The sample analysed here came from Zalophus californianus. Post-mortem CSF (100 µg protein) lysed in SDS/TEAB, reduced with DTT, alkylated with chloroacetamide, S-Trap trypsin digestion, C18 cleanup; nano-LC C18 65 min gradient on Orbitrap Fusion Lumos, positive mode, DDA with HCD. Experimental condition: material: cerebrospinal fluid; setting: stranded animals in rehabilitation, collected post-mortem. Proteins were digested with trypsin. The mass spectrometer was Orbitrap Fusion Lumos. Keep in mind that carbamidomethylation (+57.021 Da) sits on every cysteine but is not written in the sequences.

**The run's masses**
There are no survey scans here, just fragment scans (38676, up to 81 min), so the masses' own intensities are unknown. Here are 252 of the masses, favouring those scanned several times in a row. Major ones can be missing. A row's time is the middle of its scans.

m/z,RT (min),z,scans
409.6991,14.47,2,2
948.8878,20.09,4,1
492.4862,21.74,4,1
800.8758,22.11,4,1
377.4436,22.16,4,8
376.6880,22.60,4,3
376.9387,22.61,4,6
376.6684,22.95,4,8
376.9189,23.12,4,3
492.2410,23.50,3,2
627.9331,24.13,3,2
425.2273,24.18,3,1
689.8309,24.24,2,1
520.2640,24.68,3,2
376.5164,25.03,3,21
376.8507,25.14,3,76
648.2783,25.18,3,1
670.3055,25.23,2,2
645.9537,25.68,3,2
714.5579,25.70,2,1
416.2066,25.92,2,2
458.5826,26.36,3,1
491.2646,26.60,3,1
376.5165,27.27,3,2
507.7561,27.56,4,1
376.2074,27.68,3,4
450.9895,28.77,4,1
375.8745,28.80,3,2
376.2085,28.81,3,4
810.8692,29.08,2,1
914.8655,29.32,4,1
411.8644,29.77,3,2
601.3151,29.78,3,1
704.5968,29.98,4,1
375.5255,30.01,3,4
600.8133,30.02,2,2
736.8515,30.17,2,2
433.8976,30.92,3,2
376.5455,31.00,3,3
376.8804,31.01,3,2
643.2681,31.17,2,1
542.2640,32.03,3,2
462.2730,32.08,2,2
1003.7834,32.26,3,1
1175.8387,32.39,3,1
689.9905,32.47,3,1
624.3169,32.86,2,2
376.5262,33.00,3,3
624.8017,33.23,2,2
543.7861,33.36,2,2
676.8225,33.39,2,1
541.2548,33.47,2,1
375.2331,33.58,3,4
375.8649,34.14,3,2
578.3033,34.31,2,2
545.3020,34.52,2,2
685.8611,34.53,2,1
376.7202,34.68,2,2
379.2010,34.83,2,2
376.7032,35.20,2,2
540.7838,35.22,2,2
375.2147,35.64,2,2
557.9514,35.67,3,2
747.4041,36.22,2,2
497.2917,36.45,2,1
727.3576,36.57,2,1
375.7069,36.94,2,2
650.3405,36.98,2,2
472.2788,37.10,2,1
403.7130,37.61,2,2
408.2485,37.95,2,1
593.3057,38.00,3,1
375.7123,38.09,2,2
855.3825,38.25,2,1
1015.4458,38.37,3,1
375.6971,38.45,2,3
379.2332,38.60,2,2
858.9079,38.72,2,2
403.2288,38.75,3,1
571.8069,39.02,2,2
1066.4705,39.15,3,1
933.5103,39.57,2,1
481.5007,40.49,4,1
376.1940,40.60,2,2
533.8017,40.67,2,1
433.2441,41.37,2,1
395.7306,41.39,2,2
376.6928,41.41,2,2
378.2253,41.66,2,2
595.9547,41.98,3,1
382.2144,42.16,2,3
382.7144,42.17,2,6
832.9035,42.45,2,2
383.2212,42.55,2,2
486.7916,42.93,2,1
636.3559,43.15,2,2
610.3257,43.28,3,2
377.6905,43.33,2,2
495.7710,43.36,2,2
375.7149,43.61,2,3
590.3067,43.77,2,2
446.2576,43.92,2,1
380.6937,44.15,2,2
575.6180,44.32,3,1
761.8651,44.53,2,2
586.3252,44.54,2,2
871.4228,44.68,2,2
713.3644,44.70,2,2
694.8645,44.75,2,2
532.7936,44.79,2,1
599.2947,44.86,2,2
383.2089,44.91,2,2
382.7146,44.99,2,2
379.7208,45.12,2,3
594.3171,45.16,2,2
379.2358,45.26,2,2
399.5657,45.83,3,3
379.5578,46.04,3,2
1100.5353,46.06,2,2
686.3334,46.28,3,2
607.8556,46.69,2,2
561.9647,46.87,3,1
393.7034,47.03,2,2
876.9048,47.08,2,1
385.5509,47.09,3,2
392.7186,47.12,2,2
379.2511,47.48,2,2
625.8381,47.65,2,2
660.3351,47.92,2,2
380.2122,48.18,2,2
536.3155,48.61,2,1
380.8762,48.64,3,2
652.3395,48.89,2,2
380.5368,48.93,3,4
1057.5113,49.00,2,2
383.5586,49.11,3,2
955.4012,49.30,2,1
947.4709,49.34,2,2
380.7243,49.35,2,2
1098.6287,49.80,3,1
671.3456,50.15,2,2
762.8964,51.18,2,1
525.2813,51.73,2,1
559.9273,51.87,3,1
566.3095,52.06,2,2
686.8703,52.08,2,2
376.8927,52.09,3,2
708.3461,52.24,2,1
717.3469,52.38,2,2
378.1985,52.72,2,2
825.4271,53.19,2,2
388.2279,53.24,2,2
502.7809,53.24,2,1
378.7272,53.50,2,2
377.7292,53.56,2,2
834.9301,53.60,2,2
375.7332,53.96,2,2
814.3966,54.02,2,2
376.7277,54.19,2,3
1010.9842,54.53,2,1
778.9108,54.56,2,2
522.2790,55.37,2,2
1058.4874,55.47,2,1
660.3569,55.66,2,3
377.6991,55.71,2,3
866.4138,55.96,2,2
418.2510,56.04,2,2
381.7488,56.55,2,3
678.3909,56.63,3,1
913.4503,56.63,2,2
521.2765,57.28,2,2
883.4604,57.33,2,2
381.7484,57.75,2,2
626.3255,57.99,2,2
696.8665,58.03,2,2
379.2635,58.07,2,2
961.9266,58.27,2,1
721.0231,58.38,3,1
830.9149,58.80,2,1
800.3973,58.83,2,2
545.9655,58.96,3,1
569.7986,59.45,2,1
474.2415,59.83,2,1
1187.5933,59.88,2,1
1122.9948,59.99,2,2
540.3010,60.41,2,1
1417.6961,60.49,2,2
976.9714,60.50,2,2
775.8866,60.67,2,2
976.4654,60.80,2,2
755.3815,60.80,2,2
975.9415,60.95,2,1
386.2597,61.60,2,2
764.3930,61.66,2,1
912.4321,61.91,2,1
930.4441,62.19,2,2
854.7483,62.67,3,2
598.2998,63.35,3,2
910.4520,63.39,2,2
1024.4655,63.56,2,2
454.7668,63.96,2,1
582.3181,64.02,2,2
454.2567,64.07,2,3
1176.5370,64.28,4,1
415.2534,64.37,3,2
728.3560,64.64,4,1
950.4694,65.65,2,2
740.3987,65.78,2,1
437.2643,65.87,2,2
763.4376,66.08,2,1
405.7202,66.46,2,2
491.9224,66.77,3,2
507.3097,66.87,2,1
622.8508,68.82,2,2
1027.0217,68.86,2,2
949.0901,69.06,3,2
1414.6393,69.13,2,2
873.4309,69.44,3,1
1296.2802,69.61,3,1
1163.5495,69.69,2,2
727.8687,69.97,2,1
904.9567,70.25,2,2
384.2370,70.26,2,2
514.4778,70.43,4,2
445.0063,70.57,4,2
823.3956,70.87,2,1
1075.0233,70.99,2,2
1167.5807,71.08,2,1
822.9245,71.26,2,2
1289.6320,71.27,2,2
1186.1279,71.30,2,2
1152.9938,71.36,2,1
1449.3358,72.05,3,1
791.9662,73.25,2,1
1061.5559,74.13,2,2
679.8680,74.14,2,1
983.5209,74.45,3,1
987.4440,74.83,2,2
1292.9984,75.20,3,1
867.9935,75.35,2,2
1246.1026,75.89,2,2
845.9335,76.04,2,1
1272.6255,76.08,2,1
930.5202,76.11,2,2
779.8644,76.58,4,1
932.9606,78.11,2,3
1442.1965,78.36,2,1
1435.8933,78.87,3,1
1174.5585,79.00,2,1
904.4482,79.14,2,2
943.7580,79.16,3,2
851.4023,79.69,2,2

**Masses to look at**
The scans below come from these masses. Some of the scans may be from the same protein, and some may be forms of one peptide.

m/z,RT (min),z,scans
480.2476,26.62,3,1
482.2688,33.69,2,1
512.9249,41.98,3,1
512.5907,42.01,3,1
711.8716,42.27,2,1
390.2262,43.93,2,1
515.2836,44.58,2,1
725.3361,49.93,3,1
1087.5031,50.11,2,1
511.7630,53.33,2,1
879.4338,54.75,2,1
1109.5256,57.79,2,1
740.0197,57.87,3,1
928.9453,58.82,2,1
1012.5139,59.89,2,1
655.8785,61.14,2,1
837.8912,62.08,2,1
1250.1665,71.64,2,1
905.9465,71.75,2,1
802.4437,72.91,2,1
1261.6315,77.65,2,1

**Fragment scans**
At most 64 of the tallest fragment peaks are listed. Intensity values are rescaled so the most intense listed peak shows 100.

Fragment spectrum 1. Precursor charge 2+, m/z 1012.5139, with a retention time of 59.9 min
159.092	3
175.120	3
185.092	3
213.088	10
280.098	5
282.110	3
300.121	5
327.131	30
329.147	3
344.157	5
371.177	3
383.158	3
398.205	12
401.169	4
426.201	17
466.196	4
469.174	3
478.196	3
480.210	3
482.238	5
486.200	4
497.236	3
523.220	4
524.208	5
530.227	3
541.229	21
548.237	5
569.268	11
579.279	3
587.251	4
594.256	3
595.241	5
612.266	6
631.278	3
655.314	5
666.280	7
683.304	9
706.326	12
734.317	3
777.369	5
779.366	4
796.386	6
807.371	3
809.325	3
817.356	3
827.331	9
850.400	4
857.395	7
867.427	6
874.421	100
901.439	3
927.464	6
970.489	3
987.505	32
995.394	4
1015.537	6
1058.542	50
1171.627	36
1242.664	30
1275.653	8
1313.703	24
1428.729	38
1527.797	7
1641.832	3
Assignment: GIPDNVDAALALPAHSYSGR, probability 99%
Source protein: Vitronectin (VTN, A0A6J2FMH5)
Fragment matches: y1 at 175.120, y4 at 482.238, y5 at 569.268, y6 at 706.326, y7 at 777.369, y8 at 874.421, y9 at 987.505, y10 at 1058.542, y11 at 1171.627, y12 at 1242.664, y13 at 1313.703, y14 at 1428.729, y15 at 1527.797, y16 at 1641.832, y18(2+) at 927.464, b5 at 497.236, y8-NH3 at 857.395, b5-NH3 at 480.210, b6-NH3 at 579.279, internal PD-CO at 185.092, internal PD at 213.088, internal PDN at 327.131, internal DNV at 329.147, internal PDNV at 426.201, internal PDNVD at 541.229, internal PDNVDA at 612.266

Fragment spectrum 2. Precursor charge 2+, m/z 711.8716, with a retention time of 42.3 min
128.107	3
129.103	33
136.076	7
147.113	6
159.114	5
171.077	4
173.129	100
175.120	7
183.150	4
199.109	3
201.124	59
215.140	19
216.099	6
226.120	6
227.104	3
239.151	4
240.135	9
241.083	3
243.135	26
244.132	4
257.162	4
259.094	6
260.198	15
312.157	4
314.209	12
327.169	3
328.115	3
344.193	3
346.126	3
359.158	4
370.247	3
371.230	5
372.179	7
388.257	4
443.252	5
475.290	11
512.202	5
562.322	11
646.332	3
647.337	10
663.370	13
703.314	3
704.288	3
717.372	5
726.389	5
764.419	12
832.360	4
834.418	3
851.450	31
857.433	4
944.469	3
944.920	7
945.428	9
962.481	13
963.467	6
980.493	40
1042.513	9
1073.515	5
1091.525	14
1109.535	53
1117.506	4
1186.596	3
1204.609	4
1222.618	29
Assignment: SIIEESTTSSQKI, probability 99%
Source protein: Alpha-internexin (INA, A0A6J2CZA5)
Fragment matches: y2 at 260.198, y3 at 388.257, y4 at 475.290, y5 at 562.322, y6 at 663.370, y7 at 764.419, y8 at 851.450, y9 at 980.493, y10 at 1109.535, y11 at 1222.618, b2 at 201.124, b3 at 314.209, b4 at 443.252, y3-H2O at 370.247, y3-NH3 at 371.230, y8-NH3 at 834.418, y9-H2O at 962.481, y9-NH3 at 963.467, y10-H2O at 1091.525, y11-H2O at 1204.609, a2 at 173.129, internal IE-CO at 215.140, internal SQ at 216.099, internal EE-H2O at 241.083, internal IE at 243.135, internal QK at 257.162, internal EE at 259.094, internal EES-H2O at 328.115, internal SQK at 344.193, internal EES at 346.126, internal IEE at 372.179

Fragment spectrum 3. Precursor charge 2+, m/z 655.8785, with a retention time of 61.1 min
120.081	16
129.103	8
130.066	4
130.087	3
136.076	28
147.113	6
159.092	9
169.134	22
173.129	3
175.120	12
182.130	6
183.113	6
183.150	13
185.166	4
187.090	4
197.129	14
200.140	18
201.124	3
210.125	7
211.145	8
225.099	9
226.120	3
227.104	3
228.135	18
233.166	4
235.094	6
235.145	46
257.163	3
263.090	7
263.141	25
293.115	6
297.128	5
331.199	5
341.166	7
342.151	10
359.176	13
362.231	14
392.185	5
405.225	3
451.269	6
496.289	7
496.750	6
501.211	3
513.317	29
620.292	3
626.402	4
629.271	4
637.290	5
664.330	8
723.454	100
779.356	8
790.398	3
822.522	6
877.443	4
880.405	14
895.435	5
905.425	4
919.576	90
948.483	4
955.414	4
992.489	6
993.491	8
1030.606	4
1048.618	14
Assignment: VYEPVPLPQIR, probability 99%
Source protein: SLAM family member 8-like isoform X1 (LOC118356039, A0A6P9EYN1)
Fragment matches: y1 at 175.120, y4 at 513.317, y5 at 626.402, y6 at 723.454, y6(2+) at 362.231, y7 at 822.522, y8 at 919.576, y9 at 1048.618, b2 at 263.141, b3 at 392.185, y4-NH3 at 496.289, y9-H2O at 1030.606, a2 at 235.145, internal PV-CO at 169.134, internal PL-CO at 183.150, internal PV at 197.129, internal PL at 211.145, internal PQ at 226.120, internal EP at 227.104, internal YE at 293.115, immonium Y at 136.076

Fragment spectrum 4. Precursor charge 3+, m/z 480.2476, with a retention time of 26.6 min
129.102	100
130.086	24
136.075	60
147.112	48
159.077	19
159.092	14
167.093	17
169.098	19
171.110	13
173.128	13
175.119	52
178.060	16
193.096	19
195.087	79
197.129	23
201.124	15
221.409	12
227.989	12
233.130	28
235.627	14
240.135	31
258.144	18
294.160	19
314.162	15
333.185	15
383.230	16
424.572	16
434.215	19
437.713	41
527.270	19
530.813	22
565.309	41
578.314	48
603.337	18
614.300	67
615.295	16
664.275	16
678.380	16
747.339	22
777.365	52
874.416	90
Assignment: GHVSALPYSGHSAR, probability 99%
Source protein: Chordin (CHRD, A0A6P9FBN8)
Fragment matches: y1 at 175.119, y3 at 333.185, y4(2+) at 235.627, y5 at 527.270, y6 at 614.300, y7 at 777.365, y8 at 874.416, y8(2+) at 437.713, b2 at 195.087, b3 at 294.160, b6 at 565.309, b5-H2O at 434.215, a2 at 167.093, internal SA at 159.077, internal VSA-H2O at 240.135, internal VSA at 258.144, immonium Y at 136.075

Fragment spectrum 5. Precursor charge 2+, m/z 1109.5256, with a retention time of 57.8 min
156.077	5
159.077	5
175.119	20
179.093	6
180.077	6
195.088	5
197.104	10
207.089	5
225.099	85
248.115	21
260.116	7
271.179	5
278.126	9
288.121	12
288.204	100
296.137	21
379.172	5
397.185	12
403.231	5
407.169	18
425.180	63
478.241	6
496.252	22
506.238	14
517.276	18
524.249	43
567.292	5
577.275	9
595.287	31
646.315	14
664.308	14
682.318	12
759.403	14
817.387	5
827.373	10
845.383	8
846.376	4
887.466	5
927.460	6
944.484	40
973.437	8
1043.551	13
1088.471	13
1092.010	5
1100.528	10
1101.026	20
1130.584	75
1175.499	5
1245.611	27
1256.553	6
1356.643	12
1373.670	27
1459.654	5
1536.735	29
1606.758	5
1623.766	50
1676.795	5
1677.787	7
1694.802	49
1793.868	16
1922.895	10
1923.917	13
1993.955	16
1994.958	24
Assignment: HSAEVASYQDSVGQLENDLR, probability 99%
Source protein: Alpha-internexin (INA, A0A6J2CZA5)
Fragment matches: y1 at 175.119, y2 at 288.204, y3 at 403.231, y4 at 517.276, y5 at 646.315, y6 at 759.403, y7 at 887.466, y8 at 944.484, y9 at 1043.551, y10 at 1130.584, y11 at 1245.611, y12 at 1373.670, y13 at 1536.735, y14 at 1623.766, y15 at 1694.802, y16 at 1793.868, y18 at 1993.955, b2 at 225.099, b3 at 296.137, b4 at 425.180, b5 at 524.249, b6 at 595.287, b7 at 682.318, b8 at 845.383, b9 at 973.437, b10 at 1088.471, b11 at 1175.499, b14 at 1459.654, y2-NH3 at 271.179, y8-NH3 at 927.460, y12-NH3 at 1356.643, y15-H2O at 1676.795, y15-NH3 at 1677.787, b2-H2O at 207.089, b3-H2O at 278.126, b4-H2O at 407.169, b5-H2O at 506.238, b6-H2O at 577.275, b7-H2O at 664.308, b8-H2O at 827.373, b12-H2O at 1256.553, a2 at 197.104, a4 at 397.185, a5 at 496.252, a6 at 567.292, a8 at 817.387, parent-H2O(2+) at 1100.528, internal SA at 159.077, internal SAE at 288.121, parent-H2O(2+) 13C at 1101.026, y18 13C at 1994.958

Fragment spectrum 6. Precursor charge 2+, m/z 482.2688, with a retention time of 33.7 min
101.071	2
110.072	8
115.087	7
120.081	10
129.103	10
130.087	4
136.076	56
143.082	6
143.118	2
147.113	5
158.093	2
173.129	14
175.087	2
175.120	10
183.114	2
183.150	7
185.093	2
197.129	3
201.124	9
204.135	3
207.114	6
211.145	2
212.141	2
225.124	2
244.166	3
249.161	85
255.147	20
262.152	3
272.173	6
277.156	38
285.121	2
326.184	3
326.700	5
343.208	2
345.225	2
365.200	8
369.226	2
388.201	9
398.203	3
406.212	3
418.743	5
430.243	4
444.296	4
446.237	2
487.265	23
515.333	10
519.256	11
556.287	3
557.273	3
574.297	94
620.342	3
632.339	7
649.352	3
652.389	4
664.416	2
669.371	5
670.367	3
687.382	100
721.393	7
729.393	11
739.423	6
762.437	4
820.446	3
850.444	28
Assignment: IYISGSAPR, probability 99%
Source protein: Vitronectin (VTN, A0A6J2FMH5)
Fragment matches: y1 at 175.120, y2 at 272.173, y3 at 343.208, y4 at 430.243, y5 at 487.265, y6 at 574.297, y7 at 687.382, y8 at 850.444, b2 at 277.156, y1-NH3 at 158.093, y2-NH3 at 255.147, y3-NH3 at 326.184, y4-NH3(2+) at 207.114, y6-H2O at 556.287, y6-NH3 at 557.273, y7-H2O at 669.371, a2 at 249.161, internal IS-CO at 173.129, internal IS-H2O at 183.114, internal IS at 201.124, immonium Y at 136.076

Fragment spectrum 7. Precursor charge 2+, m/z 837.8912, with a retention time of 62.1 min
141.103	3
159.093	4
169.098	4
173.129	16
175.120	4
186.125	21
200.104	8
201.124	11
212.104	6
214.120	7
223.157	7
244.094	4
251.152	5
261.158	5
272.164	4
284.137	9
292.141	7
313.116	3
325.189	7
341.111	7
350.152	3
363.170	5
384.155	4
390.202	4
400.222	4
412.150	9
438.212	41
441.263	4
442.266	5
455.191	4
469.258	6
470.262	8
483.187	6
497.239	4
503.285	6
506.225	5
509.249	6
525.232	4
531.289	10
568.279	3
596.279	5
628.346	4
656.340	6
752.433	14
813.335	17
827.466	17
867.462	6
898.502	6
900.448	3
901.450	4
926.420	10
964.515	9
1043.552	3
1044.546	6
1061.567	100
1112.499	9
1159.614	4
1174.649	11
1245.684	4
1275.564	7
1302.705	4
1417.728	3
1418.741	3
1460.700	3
Assignment: SIAQYWLGCSAPGHQ, probability 99%
Source protein: Vitronectin (VTN, A0A6J2FMH5)
Fragment matches: y2 at 284.137, y4 at 438.212, y5 at 509.249, y6 at 596.279, y8 at 813.335, y9 at 926.420, y10 at 1112.499, y11 at 1275.564, b2 at 201.124, b3 at 272.164, b4 at 400.222, a2 at 173.129, internal PGH at 292.141, internal AQY at 363.170, immonium W at 159.093
Probable second peptide in the scan: AANNGALPPDLSYITR (2+), giving y1 at 175.120, y6 at 752.433, y7 at 867.462, y8 at 964.515, y9 at 1061.567, y10 at 1174.649, y11 at 1245.684, y12 at 1302.705

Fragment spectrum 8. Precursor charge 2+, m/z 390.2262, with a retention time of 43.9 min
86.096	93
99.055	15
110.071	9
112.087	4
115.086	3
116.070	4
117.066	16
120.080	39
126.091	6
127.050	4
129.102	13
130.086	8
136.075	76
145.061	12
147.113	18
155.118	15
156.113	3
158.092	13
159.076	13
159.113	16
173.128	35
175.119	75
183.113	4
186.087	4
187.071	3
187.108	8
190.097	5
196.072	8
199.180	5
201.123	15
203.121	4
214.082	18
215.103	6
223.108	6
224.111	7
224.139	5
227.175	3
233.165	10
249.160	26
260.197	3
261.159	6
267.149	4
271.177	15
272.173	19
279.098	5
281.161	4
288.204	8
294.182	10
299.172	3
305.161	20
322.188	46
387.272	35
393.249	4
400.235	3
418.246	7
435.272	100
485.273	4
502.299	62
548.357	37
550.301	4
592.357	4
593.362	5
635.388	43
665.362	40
Assignment: GSSLLFR, probability 90%
Fragment matches: y1 at 175.119, y2 at 322.188, y3 at 435.272, y4 at 548.357, y5 at 635.388, b2 at 145.061, y1-NH3 at 158.092, y2-NH3 at 305.161, y3-NH3 at 418.246, b2-H2O at 127.050, b3-H2O at 214.082, a2 at 117.066, internal SL-CO at 173.128, internal SL-H2O at 183.113, internal LL-CO at 199.180, internal SL at 201.123, internal LL at 227.175, internal LF-CO at 233.165, internal LF at 261.159, immonium L/I at 86.096, immonium R-NH3 at 112.087, immonium F at 120.080

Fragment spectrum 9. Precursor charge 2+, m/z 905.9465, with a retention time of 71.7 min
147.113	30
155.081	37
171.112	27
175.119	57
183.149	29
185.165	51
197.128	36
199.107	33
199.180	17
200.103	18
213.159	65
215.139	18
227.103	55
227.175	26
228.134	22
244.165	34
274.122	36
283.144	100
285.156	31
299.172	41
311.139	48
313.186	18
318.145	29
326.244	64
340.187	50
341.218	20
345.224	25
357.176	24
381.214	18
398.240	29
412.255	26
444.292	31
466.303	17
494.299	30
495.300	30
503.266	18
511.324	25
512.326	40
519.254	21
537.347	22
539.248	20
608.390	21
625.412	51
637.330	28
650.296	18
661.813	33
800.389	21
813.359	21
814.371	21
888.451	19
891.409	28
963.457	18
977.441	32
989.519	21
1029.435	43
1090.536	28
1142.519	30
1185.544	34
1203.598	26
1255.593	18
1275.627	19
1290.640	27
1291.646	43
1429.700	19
Assignment: QALQDLLSEYMNNSGK, probability 90%
Source protein: Catenin alpha-3 (CTNNA3, A0A6J2D903)
Fragment matches: y1 at 147.113, y5 at 519.254, y6 at 650.296, y7 at 813.359, y9 at 1029.435, y10 at 1142.519, y11 at 1255.593, b2 at 200.103, b3 at 313.186, b5-NH3 at 539.248

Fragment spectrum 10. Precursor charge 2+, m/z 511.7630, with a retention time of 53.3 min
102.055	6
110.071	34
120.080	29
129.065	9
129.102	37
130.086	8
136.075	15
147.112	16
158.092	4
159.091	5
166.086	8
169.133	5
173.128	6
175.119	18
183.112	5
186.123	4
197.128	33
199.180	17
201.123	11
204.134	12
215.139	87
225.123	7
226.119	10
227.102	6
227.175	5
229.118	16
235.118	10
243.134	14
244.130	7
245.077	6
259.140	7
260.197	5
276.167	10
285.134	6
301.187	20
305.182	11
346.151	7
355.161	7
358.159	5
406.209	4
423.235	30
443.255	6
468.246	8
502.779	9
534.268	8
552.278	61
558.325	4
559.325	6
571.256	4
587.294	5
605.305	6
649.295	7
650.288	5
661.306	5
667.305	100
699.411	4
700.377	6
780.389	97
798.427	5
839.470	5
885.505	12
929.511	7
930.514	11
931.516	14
Assignment: EILDEFTR, probability 99%
Source protein: 4-trimethylaminobutyraldehyde dehydrogenase (ALDH9A1, A0A6J2EMK1)
Fragment matches: y1 at 175.119, y2 at 276.167, y3 at 423.235, y4 at 552.278, y5 at 667.305, y6 at 780.389, b2 at 243.134, y1-NH3 at 158.092, y2-NH3 at 259.140, y3-NH3 at 406.209, y4-H2O at 534.268, y5-H2O at 649.295, b2-H2O at 225.123, a1 at 102.055, a2 at 215.139, internal IL-CO at 199.180, internal LD-CO at 201.123, internal IL at 227.175, internal LD at 229.118, internal DE at 245.077, internal LDE at 358.159, immonium F at 120.080

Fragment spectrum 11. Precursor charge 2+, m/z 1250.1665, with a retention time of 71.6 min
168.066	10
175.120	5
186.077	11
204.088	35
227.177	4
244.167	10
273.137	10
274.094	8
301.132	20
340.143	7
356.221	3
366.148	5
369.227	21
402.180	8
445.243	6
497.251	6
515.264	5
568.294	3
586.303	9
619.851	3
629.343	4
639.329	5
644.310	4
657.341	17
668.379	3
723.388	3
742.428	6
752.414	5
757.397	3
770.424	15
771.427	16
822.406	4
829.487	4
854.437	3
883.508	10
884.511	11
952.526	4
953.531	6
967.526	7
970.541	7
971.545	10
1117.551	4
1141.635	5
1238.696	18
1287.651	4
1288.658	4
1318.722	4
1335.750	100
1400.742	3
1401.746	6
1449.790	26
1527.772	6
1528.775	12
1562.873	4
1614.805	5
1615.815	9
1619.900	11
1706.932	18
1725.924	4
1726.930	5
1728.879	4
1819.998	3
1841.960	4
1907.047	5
Assignment: FSTSGLSISGLNPPPNTAYLLPPR, probability 99%
Source protein: Alpha-internexin (INA, A0A6J2CZA5)
Fragment matches: y1 at 175.120, y3 at 369.227, y10 at 1141.635, y11 at 1238.696, y12 at 1335.750, y12(2+) at 668.379, y13 at 1449.790, y14 at 1562.873, y15 at 1619.900, y16 at 1706.932, y17 at 1819.998, y18 at 1907.047, y12-NH3 at 1318.722, internal PPNTAY at 644.310

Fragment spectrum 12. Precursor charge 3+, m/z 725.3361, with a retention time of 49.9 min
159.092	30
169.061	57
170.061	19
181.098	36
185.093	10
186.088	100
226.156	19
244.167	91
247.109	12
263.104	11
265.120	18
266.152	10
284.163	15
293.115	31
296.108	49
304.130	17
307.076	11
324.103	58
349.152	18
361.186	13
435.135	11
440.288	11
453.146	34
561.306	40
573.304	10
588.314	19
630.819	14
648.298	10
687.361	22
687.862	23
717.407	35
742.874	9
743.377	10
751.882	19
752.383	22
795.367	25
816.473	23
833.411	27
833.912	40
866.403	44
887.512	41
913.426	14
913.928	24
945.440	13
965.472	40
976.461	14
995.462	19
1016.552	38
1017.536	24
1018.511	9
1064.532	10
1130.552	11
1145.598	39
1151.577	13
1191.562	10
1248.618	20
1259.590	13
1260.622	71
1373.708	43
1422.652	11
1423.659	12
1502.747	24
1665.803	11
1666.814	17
Assignment: GQYCYELDEEAVRPGYPK, probability 99%
Source protein: Vitronectin (VTN, A0A6J2FMH5)
Fragment matches: y2 at 244.167, y5 at 561.306, y6 at 717.407, y7 at 816.473, y8 at 887.512, y9 at 1016.552, y10 at 1145.598, y10(2+) at 573.304, y11 at 1260.622, y11(2+) at 630.819, y12 at 1373.708, y12(2+) at 687.361, y13 at 1502.747, y13(2+) at 751.882, y14 at 1665.803, y14(2+) at 833.411, y15(2+) at 913.426, b2 at 186.088, b3 at 349.152, y2-H2O at 226.156, y13-H2O(2+) at 742.874, b2-NH3 at 169.061, internal YE-CO at 265.120, internal YE at 293.115, internal YC-CO at 296.108, internal YC at 324.103, internal CYE-H2O at 435.135, internal CYE at 453.146, y12(2+) 13C at 687.862, y13-H2O(2+) 13C at 743.377, y13(2+) 13C at 752.383, y14(2+) 13C at 833.912, y15(2+) 13C at 913.928, y14 13C at 1666.814
Probable second peptide in the scan: TTPSVVAFTADGER (2+), giving y3 at 361.186, y6 at 648.298, y7 at 795.367, y8 at 866.403, y9 at 965.472, y11 at 1151.577, y12 at 1248.618

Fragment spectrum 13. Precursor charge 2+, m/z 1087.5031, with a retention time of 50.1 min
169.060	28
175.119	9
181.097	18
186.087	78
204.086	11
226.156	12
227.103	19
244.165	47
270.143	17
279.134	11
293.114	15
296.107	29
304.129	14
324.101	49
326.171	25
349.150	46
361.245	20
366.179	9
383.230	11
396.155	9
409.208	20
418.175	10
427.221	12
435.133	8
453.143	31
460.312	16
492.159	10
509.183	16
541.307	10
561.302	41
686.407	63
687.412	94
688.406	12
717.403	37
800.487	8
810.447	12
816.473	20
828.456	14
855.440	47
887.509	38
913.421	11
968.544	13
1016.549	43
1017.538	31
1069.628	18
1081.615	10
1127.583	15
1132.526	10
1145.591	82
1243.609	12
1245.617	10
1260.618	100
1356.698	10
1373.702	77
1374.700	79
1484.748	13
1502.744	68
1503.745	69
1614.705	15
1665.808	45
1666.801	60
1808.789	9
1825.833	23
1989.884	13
The same neutral mass as scan 12, in a different charge state and at about the same time. Recurring here: that scan's y8, y9, y10, y11, y12, y13, y14 and y15(2+).
Assignment: GQYCYELDEEAVRPGYPK, probability 99%
Source protein: Vitronectin (VTN, A0A6J2FMH5)
Fragment matches: y2 at 244.165, y5 at 561.302, y6 at 717.403, y7 at 816.473, y8 at 887.509, y9 at 1016.549, y10 at 1145.591, y11 at 1260.618, y12 at 1373.702, y13 at 1502.744, y14 at 1665.808, y15 at 1825.833, y15(2+) at 913.421, b2 at 186.087, b3 at 349.150, b4 at 509.183, y2-H2O at 226.156, y10-H2O at 1127.583, y13-H2O at 1484.748, b2-NH3 at 169.060, b4-NH3 at 492.159, internal YE at 293.114, internal YC-CO at 296.107, internal YC at 324.101, internal CYE-H2O at 435.133, internal CYE at 453.143, y12 13C at 1374.700, y13 13C at 1503.745, y14 13C at 1666.801

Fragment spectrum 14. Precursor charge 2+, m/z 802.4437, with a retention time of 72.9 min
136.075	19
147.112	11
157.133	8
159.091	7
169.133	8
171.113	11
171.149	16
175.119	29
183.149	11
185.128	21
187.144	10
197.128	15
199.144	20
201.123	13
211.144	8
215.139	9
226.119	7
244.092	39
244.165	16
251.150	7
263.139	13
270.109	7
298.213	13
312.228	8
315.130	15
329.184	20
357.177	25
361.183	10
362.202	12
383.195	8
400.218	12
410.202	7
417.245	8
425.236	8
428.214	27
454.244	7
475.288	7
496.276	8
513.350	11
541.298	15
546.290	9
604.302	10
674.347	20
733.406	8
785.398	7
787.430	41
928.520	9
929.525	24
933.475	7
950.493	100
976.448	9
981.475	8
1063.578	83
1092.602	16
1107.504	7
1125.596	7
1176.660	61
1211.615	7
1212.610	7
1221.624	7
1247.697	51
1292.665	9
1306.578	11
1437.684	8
Assignment: AGDIALLYLQEIER, probability 99%
Source protein: Tetratricopeptide repeat protein 7B (TTC7B, A0A6P9FLQ5)
Fragment matches: y1 at 175.119, y3 at 417.245, y4 at 546.290, y5 at 674.347, y6 at 787.430, y7 at 950.493, y8 at 1063.578, y9 at 1176.660, y10 at 1247.697, b3 at 244.092, b4 at 357.177, b5 at 428.214, b6 at 541.298, y3-NH3 at 400.218, y7-NH3 at 933.475, b5-H2O at 410.202, a4 at 329.184, internal IA-CO at 157.133, internal IA at 185.128, internal IAL at 298.213, immonium Y at 136.075

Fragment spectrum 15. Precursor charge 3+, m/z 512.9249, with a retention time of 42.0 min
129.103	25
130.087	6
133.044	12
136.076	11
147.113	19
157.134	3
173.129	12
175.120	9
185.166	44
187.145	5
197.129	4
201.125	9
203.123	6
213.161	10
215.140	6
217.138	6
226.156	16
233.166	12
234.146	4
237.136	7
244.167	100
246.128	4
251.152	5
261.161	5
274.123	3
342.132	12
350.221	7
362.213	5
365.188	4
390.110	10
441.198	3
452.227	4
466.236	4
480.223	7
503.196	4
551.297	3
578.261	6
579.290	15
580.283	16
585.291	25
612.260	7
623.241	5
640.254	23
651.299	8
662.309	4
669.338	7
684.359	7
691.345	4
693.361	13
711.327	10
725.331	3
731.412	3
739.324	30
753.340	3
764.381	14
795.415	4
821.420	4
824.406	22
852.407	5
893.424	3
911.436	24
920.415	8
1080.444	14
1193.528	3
Assignment: VLCGGDIHVPEDPK with an M+1 precursor, probability 90%
Source protein: 4-trimethylaminobutyraldehyde dehydrogenase (ALDH9A1, A0A6J2EMK1)
Fragment matches: y1 at 147.113, y2 at 244.167, y5 at 585.291, y6 at 684.359, y7 at 821.420, y12(2+) at 662.309, b2 at 213.161, b8 at 852.407, y1-H2O at 129.103, y1-NH3 at 130.087, y2-H2O at 226.156, b11-H2O(2+) at 580.283, a2 at 185.166, internal PED at 342.132, internal IHV at 350.221, internal CGGD at 390.110, internal VPED at 441.198, immonium C(cam) at 133.044

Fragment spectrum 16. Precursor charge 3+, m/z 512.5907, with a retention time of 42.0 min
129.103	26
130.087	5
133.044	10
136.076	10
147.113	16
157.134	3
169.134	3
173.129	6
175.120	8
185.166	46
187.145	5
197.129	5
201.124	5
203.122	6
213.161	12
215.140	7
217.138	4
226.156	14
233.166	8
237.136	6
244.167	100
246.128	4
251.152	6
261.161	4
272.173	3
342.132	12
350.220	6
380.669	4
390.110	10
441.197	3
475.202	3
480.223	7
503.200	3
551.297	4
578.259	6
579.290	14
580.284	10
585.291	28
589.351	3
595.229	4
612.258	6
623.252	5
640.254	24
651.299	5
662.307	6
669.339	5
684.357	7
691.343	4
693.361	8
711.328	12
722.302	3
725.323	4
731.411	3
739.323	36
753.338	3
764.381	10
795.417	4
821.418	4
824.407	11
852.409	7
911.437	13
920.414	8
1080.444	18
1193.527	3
Assignment: VLCGGDIHVPEDPK, probability 90%
Source protein: 4-trimethylaminobutyraldehyde dehydrogenase (ALDH9A1, A0A6J2EMK1)
Fragment matches: y1 at 147.113, y2 at 244.167, y5 at 585.291, y6 at 684.357, y7 at 821.418, y12(2+) at 662.307, b2 at 213.161, b8 at 852.409, y1-H2O at 129.103, y1-NH3 at 130.087, y2-H2O at 226.156, b11-H2O(2+) at 580.284, a2 at 185.166, a8 at 824.407, internal PED at 342.132, internal IHV at 350.220, internal CGGD at 390.110, internal VPED at 441.197, immonium C(cam) at 133.044

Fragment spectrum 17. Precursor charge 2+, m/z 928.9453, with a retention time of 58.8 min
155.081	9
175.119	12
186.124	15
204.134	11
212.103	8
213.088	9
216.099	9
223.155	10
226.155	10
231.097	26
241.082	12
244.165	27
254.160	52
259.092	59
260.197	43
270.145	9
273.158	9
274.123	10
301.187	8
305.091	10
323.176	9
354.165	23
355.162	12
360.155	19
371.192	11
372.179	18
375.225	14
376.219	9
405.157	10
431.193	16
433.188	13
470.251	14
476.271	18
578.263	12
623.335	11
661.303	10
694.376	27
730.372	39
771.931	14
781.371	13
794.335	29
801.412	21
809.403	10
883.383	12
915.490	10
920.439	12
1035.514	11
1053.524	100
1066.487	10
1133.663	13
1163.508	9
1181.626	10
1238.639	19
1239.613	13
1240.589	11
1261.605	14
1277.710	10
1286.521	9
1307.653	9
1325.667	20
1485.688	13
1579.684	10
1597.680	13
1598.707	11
Assignment: EELCSGKPFDAFTDLK, probability 99%
Source protein: Vitronectin (VTN, A0A6J2FMH5)
Fragment matches: y2 at 260.197, y3 at 375.225, y4 at 476.271, y5 at 623.335, y6 at 694.376, y7 at 809.403, y9 at 1053.524, y10 at 1181.626, y11 at 1238.639, y12 at 1325.667, y13 at 1485.688, b2 at 259.092, b3 at 372.179, b10 at 1163.508, b14 at 1597.680, y9-H2O at 1035.514, y12-H2O at 1307.653, b2-H2O at 241.082, b3-H2O at 354.165, b14-H2O at 1579.684, a2 at 231.097, internal GK at 186.124, internal KP at 226.155, internal SGK at 273.158, internal LC at 274.123, internal CSG at 305.091, internal PFD at 360.155, internal PFDA at 431.193, internal CSGK at 433.188, internal PFDAF at 578.263

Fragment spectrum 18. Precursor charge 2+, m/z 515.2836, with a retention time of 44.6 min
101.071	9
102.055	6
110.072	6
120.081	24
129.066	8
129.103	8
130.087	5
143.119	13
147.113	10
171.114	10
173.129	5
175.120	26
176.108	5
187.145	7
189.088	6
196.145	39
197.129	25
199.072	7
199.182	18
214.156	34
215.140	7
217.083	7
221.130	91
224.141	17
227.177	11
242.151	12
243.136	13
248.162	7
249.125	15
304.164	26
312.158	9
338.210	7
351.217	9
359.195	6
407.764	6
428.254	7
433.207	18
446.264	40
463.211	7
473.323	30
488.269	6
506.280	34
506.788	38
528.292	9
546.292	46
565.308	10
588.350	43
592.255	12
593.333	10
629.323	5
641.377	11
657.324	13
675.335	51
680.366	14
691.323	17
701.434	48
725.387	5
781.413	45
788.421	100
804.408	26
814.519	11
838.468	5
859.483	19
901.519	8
Assignment: QILELEER, probability 99%
Source protein: Alpha-internexin (INA, A0A6J2CZA5)
Fragment matches: y1 at 175.120, y2 at 304.164, y3 at 433.207, y4 at 546.292, y5 at 675.335, y6 at 788.421, b2 at 242.151, y5-H2O at 657.324, b2-H2O at 224.141, b3-NH3 at 338.210, a1 at 101.071, a2 at 214.156, parent-H2O(2+) at 506.280, immonium E at 102.055
Probable second peptide in the scan: TFTSFPTTK (2+), giving y1 at 147.113, y2 at 248.162, b2 at 249.125, y4 at 446.264, y5 at 593.333, y6 at 680.366, y7 at 781.413

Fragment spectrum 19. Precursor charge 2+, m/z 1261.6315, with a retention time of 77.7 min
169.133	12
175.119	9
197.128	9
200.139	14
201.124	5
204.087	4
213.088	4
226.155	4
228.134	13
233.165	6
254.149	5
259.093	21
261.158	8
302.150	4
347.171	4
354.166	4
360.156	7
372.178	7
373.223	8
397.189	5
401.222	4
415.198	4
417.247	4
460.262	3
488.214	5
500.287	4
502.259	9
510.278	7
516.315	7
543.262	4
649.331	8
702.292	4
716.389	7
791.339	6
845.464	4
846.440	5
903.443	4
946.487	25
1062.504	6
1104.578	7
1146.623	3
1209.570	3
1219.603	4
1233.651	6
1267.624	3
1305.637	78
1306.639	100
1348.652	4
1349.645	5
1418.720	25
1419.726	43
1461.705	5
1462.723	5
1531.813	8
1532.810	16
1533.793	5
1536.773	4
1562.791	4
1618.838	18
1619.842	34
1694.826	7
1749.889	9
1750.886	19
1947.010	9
Assignment: EEIFGPVMSILPFDTEAEVLER with an M+1 precursor, probability 99%
Source protein: 4-trimethylaminobutyraldehyde dehydrogenase (ALDH9A1, A0A6J2EMK1)
Fragment matches: y1 at 175.119, y3 at 417.247, y4 at 516.315, y6 at 716.389, y8 at 946.487, y11 at 1305.637, y12 at 1418.720, y13 at 1531.813, y14 at 1618.838, y15 at 1749.889, b2 at 259.093, b3 at 372.178, b8 at 903.443, b3-H2O at 354.166, internal GPV at 254.149, internal FGP at 302.150, internal PFD at 360.156, internal FGPV at 401.222, y11 13C at 1306.639, y12 13C at 1419.726, y13 13C at 1532.810, y14 13C at 1619.842, y15 13C at 1750.886

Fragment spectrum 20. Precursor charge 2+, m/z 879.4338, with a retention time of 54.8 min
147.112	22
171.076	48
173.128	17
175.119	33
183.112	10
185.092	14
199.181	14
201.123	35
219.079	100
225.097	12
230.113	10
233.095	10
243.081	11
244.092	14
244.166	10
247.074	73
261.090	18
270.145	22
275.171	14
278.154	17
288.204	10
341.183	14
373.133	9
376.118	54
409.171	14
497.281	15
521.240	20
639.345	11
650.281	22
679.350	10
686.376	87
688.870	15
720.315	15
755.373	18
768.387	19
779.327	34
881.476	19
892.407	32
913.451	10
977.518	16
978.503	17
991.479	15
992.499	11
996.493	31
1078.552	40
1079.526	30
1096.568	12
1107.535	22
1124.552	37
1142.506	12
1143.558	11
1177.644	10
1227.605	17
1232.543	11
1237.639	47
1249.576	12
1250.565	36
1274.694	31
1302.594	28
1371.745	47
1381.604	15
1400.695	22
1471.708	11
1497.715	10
Assignment: unassigned
Several fragments fit a peptide of similar m/z: DMEMGNSVIEENEMK (2+), giving y1 at 147.112, b2 at 247.074, y2 at 278.154, b3 at 376.118, y4 at 521.240, y5 at 650.281, y6 at 779.327, y7 at 892.407, y8 at 991.479, y11 at 1249.576

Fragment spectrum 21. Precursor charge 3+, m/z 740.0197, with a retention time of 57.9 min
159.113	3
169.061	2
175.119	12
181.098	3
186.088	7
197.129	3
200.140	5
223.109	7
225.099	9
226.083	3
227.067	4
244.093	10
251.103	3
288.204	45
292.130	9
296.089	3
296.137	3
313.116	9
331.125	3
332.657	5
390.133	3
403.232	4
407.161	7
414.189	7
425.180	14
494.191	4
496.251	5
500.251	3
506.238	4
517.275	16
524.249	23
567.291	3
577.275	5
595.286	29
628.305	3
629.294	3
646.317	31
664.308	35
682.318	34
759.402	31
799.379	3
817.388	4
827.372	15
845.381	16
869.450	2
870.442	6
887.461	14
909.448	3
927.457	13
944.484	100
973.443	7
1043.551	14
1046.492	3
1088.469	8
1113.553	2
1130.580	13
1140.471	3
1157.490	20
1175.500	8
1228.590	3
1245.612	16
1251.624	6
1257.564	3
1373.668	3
The same neutral mass as scan 5, in a different charge state and at about the same time. Shared peaks include scan 5's y5, y6, y7, y8, y9, y10, y11 and y12.
Assignment: HSAEVASYQDSVGQLENDLR, probability 99%
Source protein: Alpha-internexin (INA, A0A6J2CZA5)
Fragment matches: y1 at 175.119, y2 at 288.204, y3 at 403.232, y4 at 517.275, y5 at 646.317, y6 at 759.402, y7 at 887.461, y8 at 944.484, y9 at 1043.551, y10 at 1130.580, y11 at 1245.612, y12 at 1373.668, b2 at 225.099, b3 at 296.137, b4 at 425.180, b5 at 524.249, b6 at 595.286, b7 at 682.318, b8 at 845.381, b9 at 973.443, b10 at 1088.469, b11 at 1175.500, y4-NH3 at 500.251, y5-H2O at 628.305, y5-NH3 at 629.294, y7-H2O at 869.450, y7-NH3 at 870.442, y8-NH3 at 927.457, y10-NH3 at 1113.553, y11-NH3 at 1228.590, b5-H2O at 506.238, b6-H2O at 577.275, b7-H2O at 664.308, b7-H2O(2+) at 332.657, b8-H2O at 827.372, b8-H2O(2+) at 414.189, b11-H2O at 1157.490, a5 at 496.251, a6 at 567.291, a8 at 817.388, internal GQ at 186.088, internal SY-CO at 223.109, internal QD at 244.093, internal SY at 251.103, internal YQ at 292.130, internal QDS-H2O at 313.116, internal QDS at 331.125, internal SYQD at 494.191

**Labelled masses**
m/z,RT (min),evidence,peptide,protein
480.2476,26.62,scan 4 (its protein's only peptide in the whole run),GHVSALPYSGHSAR,CHRD (rests on one peptide)
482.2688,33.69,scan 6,IYISGSAPR,VTN
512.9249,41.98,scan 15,VLCGGDIHVPEDPK with an M+1 precursor,ALDH9A1
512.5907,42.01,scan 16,VLCGGDIHVPEDPK,ALDH9A1
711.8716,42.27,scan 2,SIIEESTTSSQKI,INA
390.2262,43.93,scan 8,GSSLLFR,-
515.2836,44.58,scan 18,QILELEER,INA
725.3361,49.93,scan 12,GQYCYELDEEAVRPGYPK,VTN
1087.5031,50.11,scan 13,GQYCYELDEEAVRPGYPK,VTN
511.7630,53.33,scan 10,EILDEFTR,ALDH9A1
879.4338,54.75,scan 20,unassigned,-
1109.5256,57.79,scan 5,HSAEVASYQDSVGQLENDLR,INA
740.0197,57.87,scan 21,HSAEVASYQDSVGQLENDLR,INA
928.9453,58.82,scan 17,EELCSGKPFDAFTDLK,VTN
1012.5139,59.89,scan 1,GIPDNVDAALALPAHSYSGR,VTN
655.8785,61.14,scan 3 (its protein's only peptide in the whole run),VYEPVPLPQIR,SLAM family member 8-like isoform X1 (A0A6P9EYN1) (rests on one peptide)
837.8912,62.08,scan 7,SIAQYWLGCSAPGHQ,VTN
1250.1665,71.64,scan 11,FSTSGLSISGLNPPPNTAYLLPPR,INA
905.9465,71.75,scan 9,QALQDLLSEYMNNSGK,CTNNA3
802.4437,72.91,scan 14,AGDIALLYLQEIER,TTC7B
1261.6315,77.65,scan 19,EEIFGPVMSILPFDTEAEVLER with an M+1 precursor,ALDH9A1

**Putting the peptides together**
- Scans 1, 6, 7, 12, 13 and 17: 5 peptides of Vitronectin (VTN, A0A6J2FMH5). These scans cover residues 145-160, 169-186, 241-260, 346-354 and 456-470 of its 470 residues.
- Scans 2, 5, 11, 18 and 21: 4 peptides of Alpha-internexin (INA, A0A6J2CZA5). These scans cover residues 339-366, 407-430 and 487-499 of its 499 residues.
- Scans 10, 15, 16 and 19: 3 peptides of 4-trimethylaminobutyraldehyde dehydrogenase (ALDH9A1, A0A6J2EMK1). These scans cover residues 323-330, 377-390 and 414-435 of its 518 residues.